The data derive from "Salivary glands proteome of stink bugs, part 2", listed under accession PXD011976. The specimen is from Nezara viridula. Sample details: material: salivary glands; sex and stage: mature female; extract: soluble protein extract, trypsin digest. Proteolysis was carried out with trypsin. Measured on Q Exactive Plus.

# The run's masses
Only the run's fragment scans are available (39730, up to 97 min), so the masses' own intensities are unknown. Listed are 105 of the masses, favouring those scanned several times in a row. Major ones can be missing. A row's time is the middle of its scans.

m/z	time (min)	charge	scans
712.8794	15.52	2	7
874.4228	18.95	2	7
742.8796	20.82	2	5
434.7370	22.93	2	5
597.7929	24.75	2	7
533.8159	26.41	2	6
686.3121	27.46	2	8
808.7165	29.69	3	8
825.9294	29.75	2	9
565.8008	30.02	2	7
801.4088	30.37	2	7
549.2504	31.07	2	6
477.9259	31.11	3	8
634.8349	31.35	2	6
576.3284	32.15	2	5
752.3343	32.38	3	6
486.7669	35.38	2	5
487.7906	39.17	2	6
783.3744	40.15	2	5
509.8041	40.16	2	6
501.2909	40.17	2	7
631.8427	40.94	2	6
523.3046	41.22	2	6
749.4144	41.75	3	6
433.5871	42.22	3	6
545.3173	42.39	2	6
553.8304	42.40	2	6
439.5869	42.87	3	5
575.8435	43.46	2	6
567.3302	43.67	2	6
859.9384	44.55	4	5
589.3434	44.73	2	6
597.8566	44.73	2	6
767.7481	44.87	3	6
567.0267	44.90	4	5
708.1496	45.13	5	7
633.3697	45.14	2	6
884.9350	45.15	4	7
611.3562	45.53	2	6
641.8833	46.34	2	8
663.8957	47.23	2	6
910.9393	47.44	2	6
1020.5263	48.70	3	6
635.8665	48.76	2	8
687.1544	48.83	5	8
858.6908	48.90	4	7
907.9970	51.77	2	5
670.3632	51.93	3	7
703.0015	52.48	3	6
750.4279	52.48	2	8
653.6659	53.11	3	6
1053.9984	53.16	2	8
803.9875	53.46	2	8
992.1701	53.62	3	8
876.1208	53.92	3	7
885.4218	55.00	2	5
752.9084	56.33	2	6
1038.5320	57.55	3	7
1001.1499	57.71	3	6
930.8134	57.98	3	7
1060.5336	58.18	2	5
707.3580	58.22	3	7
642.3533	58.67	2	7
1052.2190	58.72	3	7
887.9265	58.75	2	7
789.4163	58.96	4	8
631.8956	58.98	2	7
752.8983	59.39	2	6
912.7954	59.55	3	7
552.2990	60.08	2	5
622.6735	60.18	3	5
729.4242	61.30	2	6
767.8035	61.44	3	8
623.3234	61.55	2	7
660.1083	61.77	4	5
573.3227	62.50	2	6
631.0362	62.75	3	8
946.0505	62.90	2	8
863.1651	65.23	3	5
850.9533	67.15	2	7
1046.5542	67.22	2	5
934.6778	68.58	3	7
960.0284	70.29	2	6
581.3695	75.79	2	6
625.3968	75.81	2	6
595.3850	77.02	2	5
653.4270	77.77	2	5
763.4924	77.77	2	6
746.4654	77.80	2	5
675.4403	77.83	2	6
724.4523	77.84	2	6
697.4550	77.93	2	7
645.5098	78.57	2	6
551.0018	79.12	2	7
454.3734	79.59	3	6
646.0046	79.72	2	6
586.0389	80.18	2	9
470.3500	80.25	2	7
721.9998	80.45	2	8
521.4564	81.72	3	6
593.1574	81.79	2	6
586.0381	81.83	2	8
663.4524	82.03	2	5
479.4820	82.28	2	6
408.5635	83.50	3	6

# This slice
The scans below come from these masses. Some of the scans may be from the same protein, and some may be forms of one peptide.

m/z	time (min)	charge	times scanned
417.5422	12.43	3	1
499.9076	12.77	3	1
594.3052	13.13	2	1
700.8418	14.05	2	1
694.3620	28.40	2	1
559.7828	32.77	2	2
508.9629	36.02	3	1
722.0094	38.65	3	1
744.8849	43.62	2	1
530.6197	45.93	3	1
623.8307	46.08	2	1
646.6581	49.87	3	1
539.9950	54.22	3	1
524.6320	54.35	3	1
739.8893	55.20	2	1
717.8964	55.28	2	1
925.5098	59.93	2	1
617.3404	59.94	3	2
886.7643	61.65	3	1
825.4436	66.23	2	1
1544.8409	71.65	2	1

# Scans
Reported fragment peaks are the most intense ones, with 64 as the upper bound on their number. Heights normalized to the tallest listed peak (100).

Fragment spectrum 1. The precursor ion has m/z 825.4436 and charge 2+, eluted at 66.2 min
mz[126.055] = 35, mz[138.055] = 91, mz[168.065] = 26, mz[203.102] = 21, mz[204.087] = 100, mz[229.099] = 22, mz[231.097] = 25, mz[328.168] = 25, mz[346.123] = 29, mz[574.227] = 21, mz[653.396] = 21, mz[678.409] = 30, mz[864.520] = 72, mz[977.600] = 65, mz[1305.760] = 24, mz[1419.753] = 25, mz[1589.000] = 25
Candidates: {"TEDPMVLSVLTFLGK": "fairly confident"}
Annotated peaks: 203.102 is a2, 231.097 is b2, 328.168 is int(PMV), 346.123 is b3, 574.227 is b5, 678.409 is y6, 864.520 is y8, 977.600 is y9

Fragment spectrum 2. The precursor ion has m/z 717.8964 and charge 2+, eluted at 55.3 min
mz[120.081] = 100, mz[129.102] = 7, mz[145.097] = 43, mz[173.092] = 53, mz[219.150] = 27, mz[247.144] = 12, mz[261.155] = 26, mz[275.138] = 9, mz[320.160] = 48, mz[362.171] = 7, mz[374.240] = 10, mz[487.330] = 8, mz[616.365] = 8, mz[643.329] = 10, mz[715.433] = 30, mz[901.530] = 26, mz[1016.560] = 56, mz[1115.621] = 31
Candidates: {"TAFVDSVVELLNK": "confident"}
Annotated peaks: 120.081 is immonium F, 129.102 is y1-H2O, 145.097 is a2, 173.092 is b2, 219.150 is int(FV-CO), 247.144 is int(FV), 261.155 is y2, 320.160 is b3, 362.171 is int(FVD), 374.240 is y3, 616.365 is y5, 715.433 is y6, 901.530 is y8, 1016.560 is y9, 1115.621 is y10

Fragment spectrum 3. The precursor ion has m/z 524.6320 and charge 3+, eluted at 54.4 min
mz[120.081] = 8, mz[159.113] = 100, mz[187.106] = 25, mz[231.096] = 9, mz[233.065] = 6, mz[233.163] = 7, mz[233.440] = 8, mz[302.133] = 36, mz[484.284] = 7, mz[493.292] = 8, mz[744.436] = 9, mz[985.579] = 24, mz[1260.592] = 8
Candidates: {"SVTEAVLQFLHVTK": "fairly confident"}
Annotated peaks: 120.081 is immonium F, 159.113 is a2, 187.106 is b2, 231.096 is int(TE), 302.133 is int(TEA), 484.284 is y4, 493.292 is y8(2+), 744.436 is y6, 985.579 is y8

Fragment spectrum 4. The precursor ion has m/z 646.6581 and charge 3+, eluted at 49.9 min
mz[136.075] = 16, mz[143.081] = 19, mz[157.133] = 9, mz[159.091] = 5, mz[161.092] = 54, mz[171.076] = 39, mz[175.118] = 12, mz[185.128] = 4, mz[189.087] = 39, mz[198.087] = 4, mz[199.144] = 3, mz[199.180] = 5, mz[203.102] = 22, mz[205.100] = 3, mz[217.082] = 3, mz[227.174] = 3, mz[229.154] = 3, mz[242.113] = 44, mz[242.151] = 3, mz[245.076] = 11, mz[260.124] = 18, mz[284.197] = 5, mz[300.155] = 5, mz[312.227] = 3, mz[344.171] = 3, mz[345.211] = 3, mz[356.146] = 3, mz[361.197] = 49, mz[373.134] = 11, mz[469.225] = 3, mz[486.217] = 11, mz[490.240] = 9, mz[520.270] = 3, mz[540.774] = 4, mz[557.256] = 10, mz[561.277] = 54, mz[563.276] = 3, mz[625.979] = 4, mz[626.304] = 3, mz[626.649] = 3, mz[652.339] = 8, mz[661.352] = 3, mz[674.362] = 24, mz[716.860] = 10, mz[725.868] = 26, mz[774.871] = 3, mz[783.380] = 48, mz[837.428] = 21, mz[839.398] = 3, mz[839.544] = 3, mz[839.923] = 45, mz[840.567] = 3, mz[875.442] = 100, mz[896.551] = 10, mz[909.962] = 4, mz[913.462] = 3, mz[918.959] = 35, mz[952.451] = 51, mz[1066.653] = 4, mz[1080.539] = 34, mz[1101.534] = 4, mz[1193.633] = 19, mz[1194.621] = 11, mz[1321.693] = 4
Candidates: {"TSALDEQLKDYIAEWR": "confident"}
Annotated peaks: 136.075 is immonium Y, 157.133 is int(AL-CO), 159.091 is immonium W, 161.092 is a2, 171.076 is b2-H2O, 175.118 is y1, 185.128 is int(AL), 189.087 is b2, 217.082 is int(DE-CO), 242.113 is b3-H2O, 242.151 is int(QL), 245.076 is int(DE), 260.124 is b3, 300.155 is int(ALD), 344.171 is y2-NH3, 361.197 is y2, 373.134 is int(DEQ), 486.217 is int(LDEQ), 490.240 is y3, 540.774 is y8(2+), 561.277 is y4, 652.339 is y10-H2O(2+), 661.352 is y10(2+), 674.362 is y5, 716.860 is y11-H2O(2+), 725.868 is y11(2+), 774.871 is y12-NH3(2+), 783.380 is y12(2+), 837.428 is y6, 839.923 is y13(2+), 875.442 is y14(2+), 909.962 is y15-H2O(2+), 918.959 is y15(2+), 952.451 is y7, 1080.539 is y8, 1101.534 is b10, 1193.633 is y9, 1321.693 is y10

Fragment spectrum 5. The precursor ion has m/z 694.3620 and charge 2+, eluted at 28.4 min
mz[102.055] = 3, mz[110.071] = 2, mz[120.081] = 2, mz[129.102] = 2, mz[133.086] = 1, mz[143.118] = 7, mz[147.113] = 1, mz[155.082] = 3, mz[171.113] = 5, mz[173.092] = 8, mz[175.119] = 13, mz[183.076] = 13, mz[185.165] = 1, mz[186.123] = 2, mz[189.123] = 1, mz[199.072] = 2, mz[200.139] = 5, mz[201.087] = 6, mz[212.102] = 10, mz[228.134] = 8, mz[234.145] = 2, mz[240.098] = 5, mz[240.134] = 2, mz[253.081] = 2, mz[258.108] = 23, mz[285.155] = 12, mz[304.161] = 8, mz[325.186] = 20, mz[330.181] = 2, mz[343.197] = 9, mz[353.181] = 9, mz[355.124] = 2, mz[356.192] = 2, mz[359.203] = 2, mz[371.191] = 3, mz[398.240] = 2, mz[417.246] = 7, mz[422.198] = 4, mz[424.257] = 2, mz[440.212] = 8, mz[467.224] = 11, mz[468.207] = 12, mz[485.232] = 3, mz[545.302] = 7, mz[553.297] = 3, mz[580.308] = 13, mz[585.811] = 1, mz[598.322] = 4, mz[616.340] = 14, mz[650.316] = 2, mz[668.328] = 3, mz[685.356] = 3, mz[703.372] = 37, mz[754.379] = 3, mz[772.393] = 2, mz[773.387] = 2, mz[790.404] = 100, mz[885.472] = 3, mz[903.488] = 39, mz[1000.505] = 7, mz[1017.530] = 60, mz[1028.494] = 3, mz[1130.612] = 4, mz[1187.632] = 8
Candidates: {"EAGLNLSSAQIER": "confident"}
Annotated peaks: 102.055 is a1, 143.118 is int(GL-CO), 171.113 is int(GL), 173.092 is a2, 175.119 is y1, 183.076 is b2-H2O, 200.139 is int(LN-CO), 201.087 is b2, 228.134 is int(LN), 240.098 is b3-H2O, 258.108 is b3, 285.155 is int(GLN), 304.161 is y2, 343.197 is a4, 353.181 is b4-H2O, 356.192 is int(AGLN), 371.191 is b4, 398.240 is int(GLNL), 417.246 is y3, 467.224 is b5-H2O, 468.207 is b5-NH3, 485.232 is b5, 545.302 is y4, 580.308 is b6-H2O, 585.811 is y11-NH3(2+), 598.322 is b6, 616.340 is y5, 668.328 is b7-NH3, 685.356 is b7, 703.372 is y6, 790.404 is y7, 885.472 is y8-H2O, 903.488 is y8, 1000.505 is y9-NH3, 1017.530 is y9, 1130.612 is y10, 1187.632 is y11

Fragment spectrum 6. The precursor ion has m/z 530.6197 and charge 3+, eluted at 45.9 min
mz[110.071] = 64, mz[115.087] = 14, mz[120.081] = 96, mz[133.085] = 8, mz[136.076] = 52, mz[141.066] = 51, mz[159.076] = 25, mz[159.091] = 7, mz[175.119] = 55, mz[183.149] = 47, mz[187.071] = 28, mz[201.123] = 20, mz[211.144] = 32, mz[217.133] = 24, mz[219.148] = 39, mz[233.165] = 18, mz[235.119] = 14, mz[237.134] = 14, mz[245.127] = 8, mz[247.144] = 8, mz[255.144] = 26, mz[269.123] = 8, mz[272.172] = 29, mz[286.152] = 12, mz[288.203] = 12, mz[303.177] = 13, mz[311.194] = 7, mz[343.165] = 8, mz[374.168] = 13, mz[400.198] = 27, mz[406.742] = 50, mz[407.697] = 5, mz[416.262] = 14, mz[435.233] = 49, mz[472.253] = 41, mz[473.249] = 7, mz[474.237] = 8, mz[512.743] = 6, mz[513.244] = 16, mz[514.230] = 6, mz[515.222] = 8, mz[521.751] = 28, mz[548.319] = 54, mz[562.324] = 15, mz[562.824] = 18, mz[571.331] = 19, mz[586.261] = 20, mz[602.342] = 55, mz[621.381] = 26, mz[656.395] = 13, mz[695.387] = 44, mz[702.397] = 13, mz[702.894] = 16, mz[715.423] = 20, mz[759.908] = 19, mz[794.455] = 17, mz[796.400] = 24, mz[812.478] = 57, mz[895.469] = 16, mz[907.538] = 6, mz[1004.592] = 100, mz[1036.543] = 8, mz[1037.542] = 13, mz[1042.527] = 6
Candidates: {"ADYVHPLVFLYPR": "confident"}
Annotated peaks: 110.071 is immonium H, 120.081 is immonium F, 136.076 is immonium Y, 159.076 is a2, 175.119 is y1, 183.149 is int(PL-CO), 187.071 is b2, 211.144 is int(PL), 235.119 is int(HP), 237.134 is int(VH), 255.144 is y2-NH3, 272.172 is y2, 400.198 is int(YVH), 435.233 is y3, 515.222 is int(DYVH), 548.319 is y4, 571.331 is y9(2+), 586.261 is b5, 695.387 is y5, 702.397 is y11(2+), 702.894 is y11(2+) M+1, 759.908 is y12(2+), 794.455 is y6, 796.400 is b7, 895.469 is b8, 907.538 is y7, 1004.592 is y8, 1042.527 is b9
Looks chimeric with: FVPLWIGAR, charge 2, m/z 529.81; its peaks: 247.144 is b2, 303.177 is y3, 416.262 is y4, 602.342 is y5, 715.423 is y6, 812.478 is y7

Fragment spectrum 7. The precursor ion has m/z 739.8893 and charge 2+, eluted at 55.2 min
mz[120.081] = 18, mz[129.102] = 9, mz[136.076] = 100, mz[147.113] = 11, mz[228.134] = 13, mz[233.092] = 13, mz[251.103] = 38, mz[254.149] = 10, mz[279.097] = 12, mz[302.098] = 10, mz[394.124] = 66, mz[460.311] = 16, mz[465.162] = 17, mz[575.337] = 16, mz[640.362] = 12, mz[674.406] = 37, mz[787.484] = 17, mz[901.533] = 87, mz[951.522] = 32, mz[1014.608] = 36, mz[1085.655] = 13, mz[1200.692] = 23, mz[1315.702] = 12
Candidates: {"YDDALNLVDSIIK": "confident"}
Annotated peaks: 129.102 is y1-H2O, 136.076 is immonium Y, 147.113 is y1, 228.134 is int(LN), 251.103 is a2, 279.097 is b2, 302.098 is int(DDA), 394.124 is b3, 460.311 is y4, 465.162 is b4, 575.337 is y5, 674.406 is y6, 787.484 is y7, 901.533 is y8, 1014.608 is y9, 1085.655 is y10, 1200.692 is y11, 1315.702 is y12

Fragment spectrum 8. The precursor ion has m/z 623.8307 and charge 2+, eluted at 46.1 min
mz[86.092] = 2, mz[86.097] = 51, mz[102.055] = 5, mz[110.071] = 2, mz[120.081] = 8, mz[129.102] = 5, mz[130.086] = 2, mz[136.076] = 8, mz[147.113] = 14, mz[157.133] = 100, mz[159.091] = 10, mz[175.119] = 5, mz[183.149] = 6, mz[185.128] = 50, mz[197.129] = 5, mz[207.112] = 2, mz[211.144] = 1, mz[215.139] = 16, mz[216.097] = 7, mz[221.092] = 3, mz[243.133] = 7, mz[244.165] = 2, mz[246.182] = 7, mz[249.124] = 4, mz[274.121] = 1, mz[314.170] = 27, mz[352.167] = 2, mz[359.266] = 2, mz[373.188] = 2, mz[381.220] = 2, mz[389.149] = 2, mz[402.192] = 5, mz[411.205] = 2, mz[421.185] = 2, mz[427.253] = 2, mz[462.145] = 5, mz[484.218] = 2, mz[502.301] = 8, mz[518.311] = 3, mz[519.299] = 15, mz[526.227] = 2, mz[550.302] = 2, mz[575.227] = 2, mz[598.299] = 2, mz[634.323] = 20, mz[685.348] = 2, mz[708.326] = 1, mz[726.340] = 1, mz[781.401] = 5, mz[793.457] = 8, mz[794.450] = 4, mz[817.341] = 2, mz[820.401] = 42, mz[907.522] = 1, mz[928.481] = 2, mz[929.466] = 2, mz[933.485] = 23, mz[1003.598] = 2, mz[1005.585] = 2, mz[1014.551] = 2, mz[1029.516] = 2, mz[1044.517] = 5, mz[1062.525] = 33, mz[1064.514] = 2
Candidates: {"AIELWDC[+57.0215]IVK": "confident"}
Annotated peaks: 86.097 is immonium L/I, 102.055 is immonium E, 129.102 is y1-H2O, 130.086 is y1-NH3, 147.113 is y1, 157.133 is a2, 159.091 is immonium W, 185.128 is b2, 215.139 is int(IE-CO), 243.133 is int(IE), 246.182 is y2, 274.121 is int(C[+57.0215]I), 314.170 is b3, 359.266 is y3, 373.188 is int(C[+57.0215]IV), 389.149 is int(DC[+57.0215]I), 402.192 is y6-NH3(2+), 427.253 is b4, 462.145 is int(WDC[+57.0215]), 519.299 is y4, 575.227 is int(LWDC[+57.0215]), 634.323 is y5, 820.401 is y6, 933.485 is y7, 1044.517 is y8-H2O, 1062.525 is y8

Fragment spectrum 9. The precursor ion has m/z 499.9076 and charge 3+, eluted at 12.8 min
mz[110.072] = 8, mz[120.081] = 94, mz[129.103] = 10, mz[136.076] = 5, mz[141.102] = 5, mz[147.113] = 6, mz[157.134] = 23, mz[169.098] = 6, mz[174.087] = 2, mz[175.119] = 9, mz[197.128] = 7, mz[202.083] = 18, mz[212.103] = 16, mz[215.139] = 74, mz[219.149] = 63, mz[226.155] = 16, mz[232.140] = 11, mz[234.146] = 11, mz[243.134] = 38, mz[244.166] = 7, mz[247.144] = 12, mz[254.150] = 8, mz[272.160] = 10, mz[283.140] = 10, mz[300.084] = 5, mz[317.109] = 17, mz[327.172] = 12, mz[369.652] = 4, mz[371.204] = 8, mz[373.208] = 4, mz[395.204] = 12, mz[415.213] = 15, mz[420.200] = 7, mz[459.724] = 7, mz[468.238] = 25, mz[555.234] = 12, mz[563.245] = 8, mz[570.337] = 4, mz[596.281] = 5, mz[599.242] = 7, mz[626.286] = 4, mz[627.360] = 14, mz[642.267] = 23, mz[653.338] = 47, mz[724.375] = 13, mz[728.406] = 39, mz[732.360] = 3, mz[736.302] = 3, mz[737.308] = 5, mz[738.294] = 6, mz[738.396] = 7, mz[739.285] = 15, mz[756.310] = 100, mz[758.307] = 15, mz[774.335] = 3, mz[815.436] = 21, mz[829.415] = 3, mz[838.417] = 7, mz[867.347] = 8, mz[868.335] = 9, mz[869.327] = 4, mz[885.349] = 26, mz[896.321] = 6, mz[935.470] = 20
Candidates: {"FVSNDPNAPNAHSK": "confident"}
Annotated peaks: 110.072 is immonium H, 120.081 is immonium F, 129.103 is y1-H2O, 147.113 is y1, 219.149 is a2, 234.146 is y2, 247.144 is b2, 283.140 is int(PNA), 317.109 is int(SND), 327.172 is y6(2+), 371.204 is y3, 420.200 is int(PNAH), 459.724 is y9-NH3(2+), 468.238 is y9(2+), 563.245 is b5, 626.286 is y12(2+), 653.338 is y6, 724.375 is y7, 774.335 is b7, 838.417 is y8, 935.470 is y9
Looks chimeric with: LENSC[+57.0215]YGR, charge 2, m/z 499.72; its peaks: 175.119 is y1, 232.140 is y2, 243.134 is b2, 395.204 is y3, 555.234 is y4, 642.267 is y5, 756.310 is y6, 885.349 is y7

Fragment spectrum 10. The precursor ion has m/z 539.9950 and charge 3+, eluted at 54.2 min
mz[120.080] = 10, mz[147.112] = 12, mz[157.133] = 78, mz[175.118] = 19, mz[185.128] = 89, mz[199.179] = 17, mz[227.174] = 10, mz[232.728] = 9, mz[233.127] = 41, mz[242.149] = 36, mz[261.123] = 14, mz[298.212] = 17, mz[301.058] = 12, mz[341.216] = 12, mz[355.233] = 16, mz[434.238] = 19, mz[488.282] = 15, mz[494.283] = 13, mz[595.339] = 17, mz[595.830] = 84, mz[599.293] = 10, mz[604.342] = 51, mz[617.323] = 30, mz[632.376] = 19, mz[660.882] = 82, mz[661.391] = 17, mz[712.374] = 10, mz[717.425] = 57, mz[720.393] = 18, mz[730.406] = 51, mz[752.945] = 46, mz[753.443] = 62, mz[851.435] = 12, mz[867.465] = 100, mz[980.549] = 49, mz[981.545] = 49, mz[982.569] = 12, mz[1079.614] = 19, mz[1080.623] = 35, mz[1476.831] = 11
Candidates: {"IALLQVLHLEALER": "confident"}
Annotated peaks: 157.133 is a2, 175.118 is y1, 185.128 is b2, 199.179 is int(LL-CO), 227.174 is int(LL), 242.149 is int(LQ), 298.212 is b3, 341.216 is int(LQV), 355.233 is int(LLQ), 434.238 is y7(2+), 488.282 is y4, 595.339 is y10-H2O(2+), 595.830 is y10-NH3(2+), 604.342 is y10(2+), 617.323 is y5, 660.882 is y11(2+), 717.425 is y12(2+), 730.406 is y6, 752.945 is y13(2+), 753.443 is y13(2+) M+1, 867.465 is y7, 980.549 is y8, 981.545 is y8 M+1, 1079.614 is y9

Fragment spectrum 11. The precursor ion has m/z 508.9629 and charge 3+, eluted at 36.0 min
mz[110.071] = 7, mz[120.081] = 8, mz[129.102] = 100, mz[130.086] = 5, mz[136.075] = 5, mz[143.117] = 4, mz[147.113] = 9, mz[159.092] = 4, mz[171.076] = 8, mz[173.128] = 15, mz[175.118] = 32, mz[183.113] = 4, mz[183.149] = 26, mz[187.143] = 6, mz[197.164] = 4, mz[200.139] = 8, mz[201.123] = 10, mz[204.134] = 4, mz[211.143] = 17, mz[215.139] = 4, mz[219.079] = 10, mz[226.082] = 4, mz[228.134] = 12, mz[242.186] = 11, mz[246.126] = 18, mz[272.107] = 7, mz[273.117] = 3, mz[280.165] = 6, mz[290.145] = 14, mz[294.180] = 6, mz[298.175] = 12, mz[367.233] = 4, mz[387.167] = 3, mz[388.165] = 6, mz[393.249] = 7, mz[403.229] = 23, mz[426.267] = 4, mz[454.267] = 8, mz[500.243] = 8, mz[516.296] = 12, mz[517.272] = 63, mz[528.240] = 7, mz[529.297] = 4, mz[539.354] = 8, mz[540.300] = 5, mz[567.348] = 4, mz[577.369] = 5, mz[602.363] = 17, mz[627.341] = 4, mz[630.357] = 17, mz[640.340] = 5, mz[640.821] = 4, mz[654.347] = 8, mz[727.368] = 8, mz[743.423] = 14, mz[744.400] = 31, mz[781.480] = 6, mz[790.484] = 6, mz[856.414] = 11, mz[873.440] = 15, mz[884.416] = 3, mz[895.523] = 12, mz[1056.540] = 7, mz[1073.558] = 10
Candidates: {"IKPLSIENLNIDR": "confident"}
Annotated peaks: 175.118 is y1, 242.186 is b2, 273.117 is y2-NH3, 280.165 is int(PLS-H2O), 290.145 is y2, 298.175 is int(PLS), 403.229 is y3, 426.267 is int(KPLS), 500.243 is y4-NH3, 517.272 is y4, 539.354 is b5, 540.300 is int(PLSIE), 630.357 is y5, 654.347 is int(PLSIEN), 727.368 is y6-NH3, 744.400 is y6, 781.480 is b7, 856.414 is y7-NH3, 873.440 is y7, 895.523 is b8, 1073.558 is y9

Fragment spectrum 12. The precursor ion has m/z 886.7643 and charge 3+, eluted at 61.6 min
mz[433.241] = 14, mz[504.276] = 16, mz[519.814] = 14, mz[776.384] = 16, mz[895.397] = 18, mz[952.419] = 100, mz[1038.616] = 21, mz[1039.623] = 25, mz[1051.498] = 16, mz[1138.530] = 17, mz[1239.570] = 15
Candidates: {"LASSAQAFGTAVSDLTSVGMEMAGQTK": "fairly confident"}
Annotated peaks: 433.241 is y4, 504.276 is y5, 776.384 is b8, 895.397 is y8, 952.419 is y9, 1051.498 is y10, 1138.530 is y11, 1239.570 is y12

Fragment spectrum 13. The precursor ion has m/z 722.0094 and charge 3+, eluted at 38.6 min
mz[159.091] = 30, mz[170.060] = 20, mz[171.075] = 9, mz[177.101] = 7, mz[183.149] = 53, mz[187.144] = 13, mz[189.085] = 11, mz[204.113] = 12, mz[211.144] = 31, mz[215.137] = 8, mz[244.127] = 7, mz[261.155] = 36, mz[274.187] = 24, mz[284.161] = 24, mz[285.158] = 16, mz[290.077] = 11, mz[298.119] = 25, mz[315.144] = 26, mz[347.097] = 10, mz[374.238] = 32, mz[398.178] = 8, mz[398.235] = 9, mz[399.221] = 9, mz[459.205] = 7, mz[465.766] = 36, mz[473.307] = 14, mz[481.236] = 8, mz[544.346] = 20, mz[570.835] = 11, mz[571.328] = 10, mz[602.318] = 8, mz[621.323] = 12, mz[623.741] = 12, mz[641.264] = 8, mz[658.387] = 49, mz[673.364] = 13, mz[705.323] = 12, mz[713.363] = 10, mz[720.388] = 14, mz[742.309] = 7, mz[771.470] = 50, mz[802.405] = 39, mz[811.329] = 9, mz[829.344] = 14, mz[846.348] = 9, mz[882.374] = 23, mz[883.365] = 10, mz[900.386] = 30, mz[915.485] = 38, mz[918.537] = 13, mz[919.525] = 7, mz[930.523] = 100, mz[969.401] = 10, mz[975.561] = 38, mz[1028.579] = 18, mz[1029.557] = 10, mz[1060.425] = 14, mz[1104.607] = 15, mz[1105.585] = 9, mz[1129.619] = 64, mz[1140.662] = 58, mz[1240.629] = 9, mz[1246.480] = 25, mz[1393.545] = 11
Candidates: {"TLEHC[+57.0215]TSAC[+57.0215]EGFLNAVINK": "confident"}
Annotated peaks: 187.144 is a2, 215.137 is b2, 244.127 is y2-NH3, 261.155 is y2, 374.238 is y3, 473.307 is y4, 481.236 is b4, 544.346 is y5, 623.741 is b11(2+), 641.264 is b5, 658.387 is y6, 742.309 is b6, 771.470 is y7, 811.329 is b7-H2O, 829.344 is b7, 846.348 is b15(2+), 882.374 is b8-H2O, 900.386 is b8, 918.537 is y8, 975.561 is y9, 1060.425 is b9, 1104.607 is y10, 1246.480 is b11, 1393.545 is b12
Looks chimeric with: WQTLIEANVDVR, charge 2, m/z 722.38; its peaks: 274.187 is y2, 315.144 is b2, 673.364 is y6, 802.405 is y7, 915.485 is y8, 1129.619 is y10

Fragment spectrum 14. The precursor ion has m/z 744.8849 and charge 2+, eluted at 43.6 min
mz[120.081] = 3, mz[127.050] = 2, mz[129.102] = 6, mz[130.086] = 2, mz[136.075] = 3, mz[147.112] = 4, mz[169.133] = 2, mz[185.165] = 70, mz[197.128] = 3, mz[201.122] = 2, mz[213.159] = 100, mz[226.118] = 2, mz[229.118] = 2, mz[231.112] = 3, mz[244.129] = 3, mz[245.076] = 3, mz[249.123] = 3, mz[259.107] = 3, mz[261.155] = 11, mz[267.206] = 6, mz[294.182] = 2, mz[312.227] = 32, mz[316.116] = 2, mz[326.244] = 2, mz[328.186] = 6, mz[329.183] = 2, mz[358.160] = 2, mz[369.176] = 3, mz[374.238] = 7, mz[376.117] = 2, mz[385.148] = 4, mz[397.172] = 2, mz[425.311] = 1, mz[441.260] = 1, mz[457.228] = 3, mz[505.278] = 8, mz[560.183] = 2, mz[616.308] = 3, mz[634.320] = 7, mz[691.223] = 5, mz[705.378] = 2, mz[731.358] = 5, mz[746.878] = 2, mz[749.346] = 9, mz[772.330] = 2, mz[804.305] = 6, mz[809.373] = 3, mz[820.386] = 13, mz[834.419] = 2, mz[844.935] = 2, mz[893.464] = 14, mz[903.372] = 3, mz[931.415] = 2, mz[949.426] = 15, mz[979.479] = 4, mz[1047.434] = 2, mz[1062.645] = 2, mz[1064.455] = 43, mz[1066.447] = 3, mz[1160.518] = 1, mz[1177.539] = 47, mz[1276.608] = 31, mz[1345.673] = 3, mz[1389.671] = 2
Candidates: {"VLVLDEADEMLNK": "confident"}
Annotated peaks: 129.102 is y1-H2O, 130.086 is y1-NH3, 147.112 is y1, 185.165 is a2, 201.122 is int(LD-CO), 213.159 is b2, 229.118 is int(LD), 244.129 is y2-NH3, 245.076 is int(DE), 261.155 is y2, 312.227 is b3, 326.244 is int(LVL), 328.186 is int(VLD), 358.160 is int(LDE), 374.238 is y3, 376.117 is int(DEM), 425.311 is b4, 457.228 is int(VLDE), 505.278 is y4, 616.308 is y5-H2O, 634.320 is y5, 749.346 is y6, 820.386 is y7, 931.415 is y8-H2O, 949.426 is y8, 1047.434 is y9-NH3, 1064.455 is y9, 1160.518 is y10-NH3, 1177.539 is y10, 1276.608 is y11

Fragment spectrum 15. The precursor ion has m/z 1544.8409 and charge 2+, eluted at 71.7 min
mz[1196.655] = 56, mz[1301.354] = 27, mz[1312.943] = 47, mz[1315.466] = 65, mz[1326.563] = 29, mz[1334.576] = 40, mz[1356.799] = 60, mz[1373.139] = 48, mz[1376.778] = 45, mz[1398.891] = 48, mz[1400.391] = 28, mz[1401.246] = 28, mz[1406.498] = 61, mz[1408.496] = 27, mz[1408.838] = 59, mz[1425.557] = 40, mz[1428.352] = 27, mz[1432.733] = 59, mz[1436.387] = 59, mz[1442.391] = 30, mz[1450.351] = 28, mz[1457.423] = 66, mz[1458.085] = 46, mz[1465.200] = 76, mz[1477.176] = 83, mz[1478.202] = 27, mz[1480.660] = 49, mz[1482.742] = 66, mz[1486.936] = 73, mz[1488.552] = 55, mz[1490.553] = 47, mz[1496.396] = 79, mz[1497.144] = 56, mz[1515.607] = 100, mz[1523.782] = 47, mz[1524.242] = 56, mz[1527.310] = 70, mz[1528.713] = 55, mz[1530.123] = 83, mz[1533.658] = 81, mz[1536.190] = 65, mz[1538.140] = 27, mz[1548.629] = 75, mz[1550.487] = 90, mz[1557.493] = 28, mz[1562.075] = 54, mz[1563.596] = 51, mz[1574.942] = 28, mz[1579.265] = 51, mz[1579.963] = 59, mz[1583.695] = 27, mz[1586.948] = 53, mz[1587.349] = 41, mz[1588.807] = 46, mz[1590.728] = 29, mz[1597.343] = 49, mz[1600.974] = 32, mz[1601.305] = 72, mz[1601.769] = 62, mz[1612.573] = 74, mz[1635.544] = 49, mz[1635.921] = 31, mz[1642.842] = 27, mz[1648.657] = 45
Candidates: no peptide assigned

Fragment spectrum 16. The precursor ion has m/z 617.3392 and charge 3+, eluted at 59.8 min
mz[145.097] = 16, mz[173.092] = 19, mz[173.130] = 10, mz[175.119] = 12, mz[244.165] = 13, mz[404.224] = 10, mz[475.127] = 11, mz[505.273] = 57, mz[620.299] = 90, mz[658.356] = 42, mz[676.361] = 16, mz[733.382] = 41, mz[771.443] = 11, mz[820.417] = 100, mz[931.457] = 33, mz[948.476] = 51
Candidates: {"TATFAIAILQSLDTQTR": "confident"}
Annotated peaks: 145.097 is a2, 173.092 is b2, 175.119 is y1, 404.224 is y3, 505.273 is y4, 620.299 is y5, 658.356 is b7-H2O, 676.361 is b7, 733.382 is y6, 771.443 is b8-H2O, 820.417 is y7, 931.457 is y8-NH3, 948.476 is y8

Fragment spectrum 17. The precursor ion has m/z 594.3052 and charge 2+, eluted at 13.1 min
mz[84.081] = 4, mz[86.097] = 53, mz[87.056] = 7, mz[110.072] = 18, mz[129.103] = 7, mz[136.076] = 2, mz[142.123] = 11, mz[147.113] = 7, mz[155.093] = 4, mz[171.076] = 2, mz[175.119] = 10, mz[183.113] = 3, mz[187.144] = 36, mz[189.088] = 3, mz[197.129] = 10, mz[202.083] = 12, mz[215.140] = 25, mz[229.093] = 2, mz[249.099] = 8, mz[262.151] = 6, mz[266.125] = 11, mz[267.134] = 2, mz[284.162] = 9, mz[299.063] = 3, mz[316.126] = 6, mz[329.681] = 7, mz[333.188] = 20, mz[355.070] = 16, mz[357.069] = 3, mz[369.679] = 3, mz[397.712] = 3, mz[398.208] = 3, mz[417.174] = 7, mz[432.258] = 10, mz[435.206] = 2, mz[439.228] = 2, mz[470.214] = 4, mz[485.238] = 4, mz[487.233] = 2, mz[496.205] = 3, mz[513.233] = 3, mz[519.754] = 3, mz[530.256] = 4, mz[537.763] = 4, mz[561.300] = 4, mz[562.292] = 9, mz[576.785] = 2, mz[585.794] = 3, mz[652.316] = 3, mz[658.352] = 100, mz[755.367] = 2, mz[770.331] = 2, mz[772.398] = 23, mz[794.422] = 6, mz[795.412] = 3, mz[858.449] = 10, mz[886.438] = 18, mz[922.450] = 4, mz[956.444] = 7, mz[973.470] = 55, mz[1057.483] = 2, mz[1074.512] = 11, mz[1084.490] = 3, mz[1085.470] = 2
Candidates: {"ITSNNPEVASR": "confident"}
Annotated peaks: 86.097 is immonium L/I, 87.056 is immonium N, 171.076 is int(TS-H2O), 175.119 is y1, 187.144 is a2, 189.088 is int(TS), 197.129 is b2-H2O, 202.083 is int(SN), 215.140 is b2, 229.093 is int(NN), 262.151 is y2, 284.162 is b3-H2O, 316.126 is int(SNN), 329.681 is y6(2+), 333.188 is y3, 398.208 is b4-H2O, 417.174 is int(TSNN), 432.258 is y4, 435.206 is y8-NH3(2+), 487.233 is y9(2+), 513.233 is b5-NH3, 530.256 is b5, 537.763 is y10(2+), 561.300 is y5, 585.794 is precursor-NH3(2+), 658.352 is y6, 755.367 is y7-NH3, 772.398 is y7, 886.438 is y8, 956.444 is y9-NH3, 973.470 is y9, 1057.483 is y10-NH3, 1074.512 is y10

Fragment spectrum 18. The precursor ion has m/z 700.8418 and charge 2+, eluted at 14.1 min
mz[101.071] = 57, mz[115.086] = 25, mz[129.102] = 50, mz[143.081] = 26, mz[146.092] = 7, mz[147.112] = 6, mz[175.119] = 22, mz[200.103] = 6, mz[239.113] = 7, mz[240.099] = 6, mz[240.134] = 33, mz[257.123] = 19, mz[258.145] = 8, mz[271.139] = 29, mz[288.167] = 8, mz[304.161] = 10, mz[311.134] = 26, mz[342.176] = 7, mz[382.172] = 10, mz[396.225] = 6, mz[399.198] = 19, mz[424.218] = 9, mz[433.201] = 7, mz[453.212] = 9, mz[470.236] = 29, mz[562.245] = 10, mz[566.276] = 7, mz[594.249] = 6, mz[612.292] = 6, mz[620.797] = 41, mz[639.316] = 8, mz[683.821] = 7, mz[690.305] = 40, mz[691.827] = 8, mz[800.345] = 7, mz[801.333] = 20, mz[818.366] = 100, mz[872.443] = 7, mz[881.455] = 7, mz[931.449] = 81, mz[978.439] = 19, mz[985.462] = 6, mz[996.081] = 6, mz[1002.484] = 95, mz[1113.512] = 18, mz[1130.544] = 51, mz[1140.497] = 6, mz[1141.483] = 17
Candidates: {"AAQQAIQQEEER": "confident"}
Annotated peaks: 101.071 is immonium Q, 115.086 is a2, 143.081 is b2, 175.119 is y1, 200.103 is int(AQ), 257.123 is int(QQ), 271.139 is b3, 304.161 is y2, 382.172 is b4-NH3, 399.198 is b4, 433.201 is y3, 453.212 is b5-NH3, 470.236 is b5, 562.245 is y4, 620.797 is y10-H2O(2+), 690.305 is y5, 800.345 is y6-H2O, 801.333 is y6-NH3, 818.366 is y6, 931.449 is y7, 985.462 is y8-NH3, 1002.484 is y8, 1113.512 is y9-NH3, 1130.544 is y9

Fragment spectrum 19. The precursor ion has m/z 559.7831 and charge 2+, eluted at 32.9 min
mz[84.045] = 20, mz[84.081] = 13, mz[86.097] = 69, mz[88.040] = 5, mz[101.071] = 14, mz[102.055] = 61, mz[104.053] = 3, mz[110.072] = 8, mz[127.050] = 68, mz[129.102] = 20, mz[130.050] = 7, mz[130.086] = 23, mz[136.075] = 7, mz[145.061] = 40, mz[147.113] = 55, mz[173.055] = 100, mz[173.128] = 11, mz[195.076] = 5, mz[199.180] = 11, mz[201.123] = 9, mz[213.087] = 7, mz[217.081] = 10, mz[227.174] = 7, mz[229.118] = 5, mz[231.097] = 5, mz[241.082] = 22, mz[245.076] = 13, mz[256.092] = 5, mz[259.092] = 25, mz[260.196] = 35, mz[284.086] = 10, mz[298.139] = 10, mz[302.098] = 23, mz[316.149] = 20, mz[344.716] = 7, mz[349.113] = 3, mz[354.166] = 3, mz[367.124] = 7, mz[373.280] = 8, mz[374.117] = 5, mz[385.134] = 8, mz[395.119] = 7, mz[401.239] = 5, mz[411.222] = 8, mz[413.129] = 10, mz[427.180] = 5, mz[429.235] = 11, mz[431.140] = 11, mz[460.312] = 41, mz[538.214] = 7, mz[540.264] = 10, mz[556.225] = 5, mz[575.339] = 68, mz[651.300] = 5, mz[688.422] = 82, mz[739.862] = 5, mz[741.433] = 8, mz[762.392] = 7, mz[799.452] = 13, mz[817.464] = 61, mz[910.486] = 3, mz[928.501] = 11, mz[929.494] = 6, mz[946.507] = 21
Candidates: {"SGEDVEIEIK": "tentative"}
Annotated peaks: 84.045 is immonium E-H2O, 84.081 is immonium K-NH3, 86.097 is immonium L/I, 88.040 is immonium D, 102.055 is immonium E, 127.050 is b2-H2O, 129.102 is y1-H2O, 130.086 is y1-NH3, 145.061 is b2, 147.113 is y1, 256.092 is b3-H2O, 260.196 is y2, 284.086 is int(GED-H2O), 302.098 is int(GED)

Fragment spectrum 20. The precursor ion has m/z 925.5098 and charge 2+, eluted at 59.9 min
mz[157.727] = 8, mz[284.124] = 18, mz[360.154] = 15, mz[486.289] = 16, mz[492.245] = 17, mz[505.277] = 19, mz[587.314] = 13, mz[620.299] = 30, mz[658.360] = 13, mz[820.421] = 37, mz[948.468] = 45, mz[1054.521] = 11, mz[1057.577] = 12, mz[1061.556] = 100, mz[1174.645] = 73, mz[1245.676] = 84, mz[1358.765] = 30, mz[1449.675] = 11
Same neutral mass as scan 16, in a different charge state and at about the same time. Recurring here: that scan's y4, y5, y7 and y8.
Candidates: {"TATFAIAILQSLDTQTR": "fairly confident"}
Annotated peaks: 492.245 is b5, 505.277 is y4, 587.314 is b6-H2O, 620.299 is y5, 658.360 is b7-H2O, 820.421 is y7, 948.468 is y8, 1061.556 is y9, 1174.645 is y10, 1245.676 is y11, 1358.765 is y12

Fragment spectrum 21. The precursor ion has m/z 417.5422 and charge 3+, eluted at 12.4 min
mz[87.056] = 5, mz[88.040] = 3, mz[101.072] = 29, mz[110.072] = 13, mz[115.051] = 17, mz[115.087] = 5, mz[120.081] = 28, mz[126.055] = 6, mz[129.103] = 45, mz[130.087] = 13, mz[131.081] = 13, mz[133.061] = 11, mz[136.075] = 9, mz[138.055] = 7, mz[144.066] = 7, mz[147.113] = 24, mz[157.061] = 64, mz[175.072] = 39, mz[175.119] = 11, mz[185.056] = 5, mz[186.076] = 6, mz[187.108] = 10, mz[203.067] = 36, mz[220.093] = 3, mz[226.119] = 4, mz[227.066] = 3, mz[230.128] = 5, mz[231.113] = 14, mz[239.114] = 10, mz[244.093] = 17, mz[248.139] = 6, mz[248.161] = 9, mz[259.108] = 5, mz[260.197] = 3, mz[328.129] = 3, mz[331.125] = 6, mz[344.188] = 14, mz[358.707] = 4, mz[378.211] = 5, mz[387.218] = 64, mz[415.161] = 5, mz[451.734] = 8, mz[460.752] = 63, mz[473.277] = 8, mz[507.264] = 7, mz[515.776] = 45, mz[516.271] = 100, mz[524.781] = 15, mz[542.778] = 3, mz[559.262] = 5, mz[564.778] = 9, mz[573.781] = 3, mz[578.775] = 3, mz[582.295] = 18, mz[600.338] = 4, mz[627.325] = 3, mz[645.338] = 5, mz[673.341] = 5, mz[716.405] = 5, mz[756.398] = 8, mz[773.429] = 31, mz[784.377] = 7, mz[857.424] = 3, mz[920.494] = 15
Candidates: {"SDQFGSRPQTK": "confident"}
Annotated peaks: 88.040 is immonium D, 101.072 is immonium Q, 120.081 is immonium F, 129.103 is y1-H2O, 130.087 is y1-NH3, 147.113 is y1, 175.072 is a2, 185.056 is b2-H2O, 203.067 is b2, 226.119 is int(PQ), 244.093 is int(DQ), 248.161 is y2, 331.125 is b3, 358.707 is y6(2+), 378.211 is y7-H2O(2+), 387.218 is y7(2+), 460.752 is y8(2+), 473.277 is y4, 515.776 is y9-H2O(2+), 516.271 is y9-NH3(2+), 524.781 is y9(2+), 573.781 is y10-NH3(2+), 582.295 is y10(2+), 716.405 is y6, 756.398 is y7-NH3, 773.429 is y7, 920.494 is y8

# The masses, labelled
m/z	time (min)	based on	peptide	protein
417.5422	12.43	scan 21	SDQFGSRPQTK	Troponin T (A0A9P0ED68)
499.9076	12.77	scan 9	FVSNDPNAPNAHSK	Talin-2 (A0A9P0MTF9)
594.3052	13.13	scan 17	ITSNNPEVASR	Talin-2 (A0A9P0MTF9)
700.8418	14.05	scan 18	AAQQAIQQEEER	Talin-2 (A0A9P0MTF9)
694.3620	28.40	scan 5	EAGLNLSSAQIER	Troponin T (A0A9P0ED68)
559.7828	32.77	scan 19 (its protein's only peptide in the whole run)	SGEDVEIEIK (only a guess)	C3H1-type domain-containing protein (A0A9P0H3F1), if the peptide is right (rests on one peptide)
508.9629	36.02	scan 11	IKPLSIENLNIDR	Troponin T (A0A9P0ED68)
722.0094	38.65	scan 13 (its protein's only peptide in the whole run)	TLEHC[+57.0215]TSAC[+57.0215]EGFLNAVINK	Phosphotyrosine protein phosphatase I domain-containing protein (A0A9P0MP08) (rests on one peptide)
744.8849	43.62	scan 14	VLVLDEADEMLNK	RNA helicase (A0A9P0MJW8)
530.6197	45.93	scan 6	ADYVHPLVFLYPR	GH18 domain-containing protein (A0A9P0H4L5)
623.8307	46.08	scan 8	AIELWDC[+57.0215]IVK	Troponin T (A0A9P0ED68)
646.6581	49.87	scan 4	TSALDEQLKDYIAEWR	Troponin T (A0A9P0ED68)
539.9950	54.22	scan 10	IALLQVLHLEALER	ER membrane protein complex subunit 2 (A0A9P0HR06)
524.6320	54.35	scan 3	SVTEAVLQFLHVTK	Talin-2 (A0A9P0MTF9)
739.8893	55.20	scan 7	YDDALNLVDSIIK	ER membrane protein complex subunit 2 (A0A9P0HR06)
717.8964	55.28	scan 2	TAFVDSVVELLNK	GH18 domain-containing protein (A0A9P0H4L5)
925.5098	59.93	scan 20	TATFAIAILQSLDTQTR	RNA helicase (A0A9P0MJW8)
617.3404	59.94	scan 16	TATFAIAILQSLDTQTR	RNA helicase (A0A9P0MJW8)
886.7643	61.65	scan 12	LASSAQAFGTAVSDLTSVGMEMAGQTK	Talin-2 (A0A9P0MTF9)
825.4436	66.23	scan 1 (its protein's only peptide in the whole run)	TEDPMVLSVLTFLGK	Sister chromatid cohesion protein PDS5 homolog B (A0A9P0EB74) (rests on one peptide)
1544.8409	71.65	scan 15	no label	-

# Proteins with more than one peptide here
- Scans 2 and 6: 2 peptides of GH18 domain-containing protein (NEZAVI_LOCUS5347, A0A9P0H4L5). These scans cover residues 539-551 and 1122-1134 of its 1458 residues.
- Scans 3, 9, 12, 17 and 18: 5 peptides of Talin-2 (NEZAVI_LOCUS10884, A0A9P0MTF9). These scans cover residues 1273-1299, 1327-1340, 1776-1789, 1913-1923 and 2481-2492 of its 2681 residues.
- Scans 4, 5, 8, 11 and 21: 5 peptides of Troponin T (NEZAVI_LOCUS3677, A0A9P0ED68). These scans cover residues 45-60, 152-164, 183-195, 200-209 and 303-313 of its 386 residues.
- Scans 7 and 10: 2 peptides of ER membrane protein complex subunit 2 (NEZAVI_LOCUS14590, A0A9P0HR06). These scans cover residues 80-106 of its 287 residues.
- Scans 14, 16 and 20: 2 peptides of RNA helicase (NEZAVI_LOCUS8937, A0A9P0MJW8). These scans cover residues 79-95 and 173-185 of its 401 residues.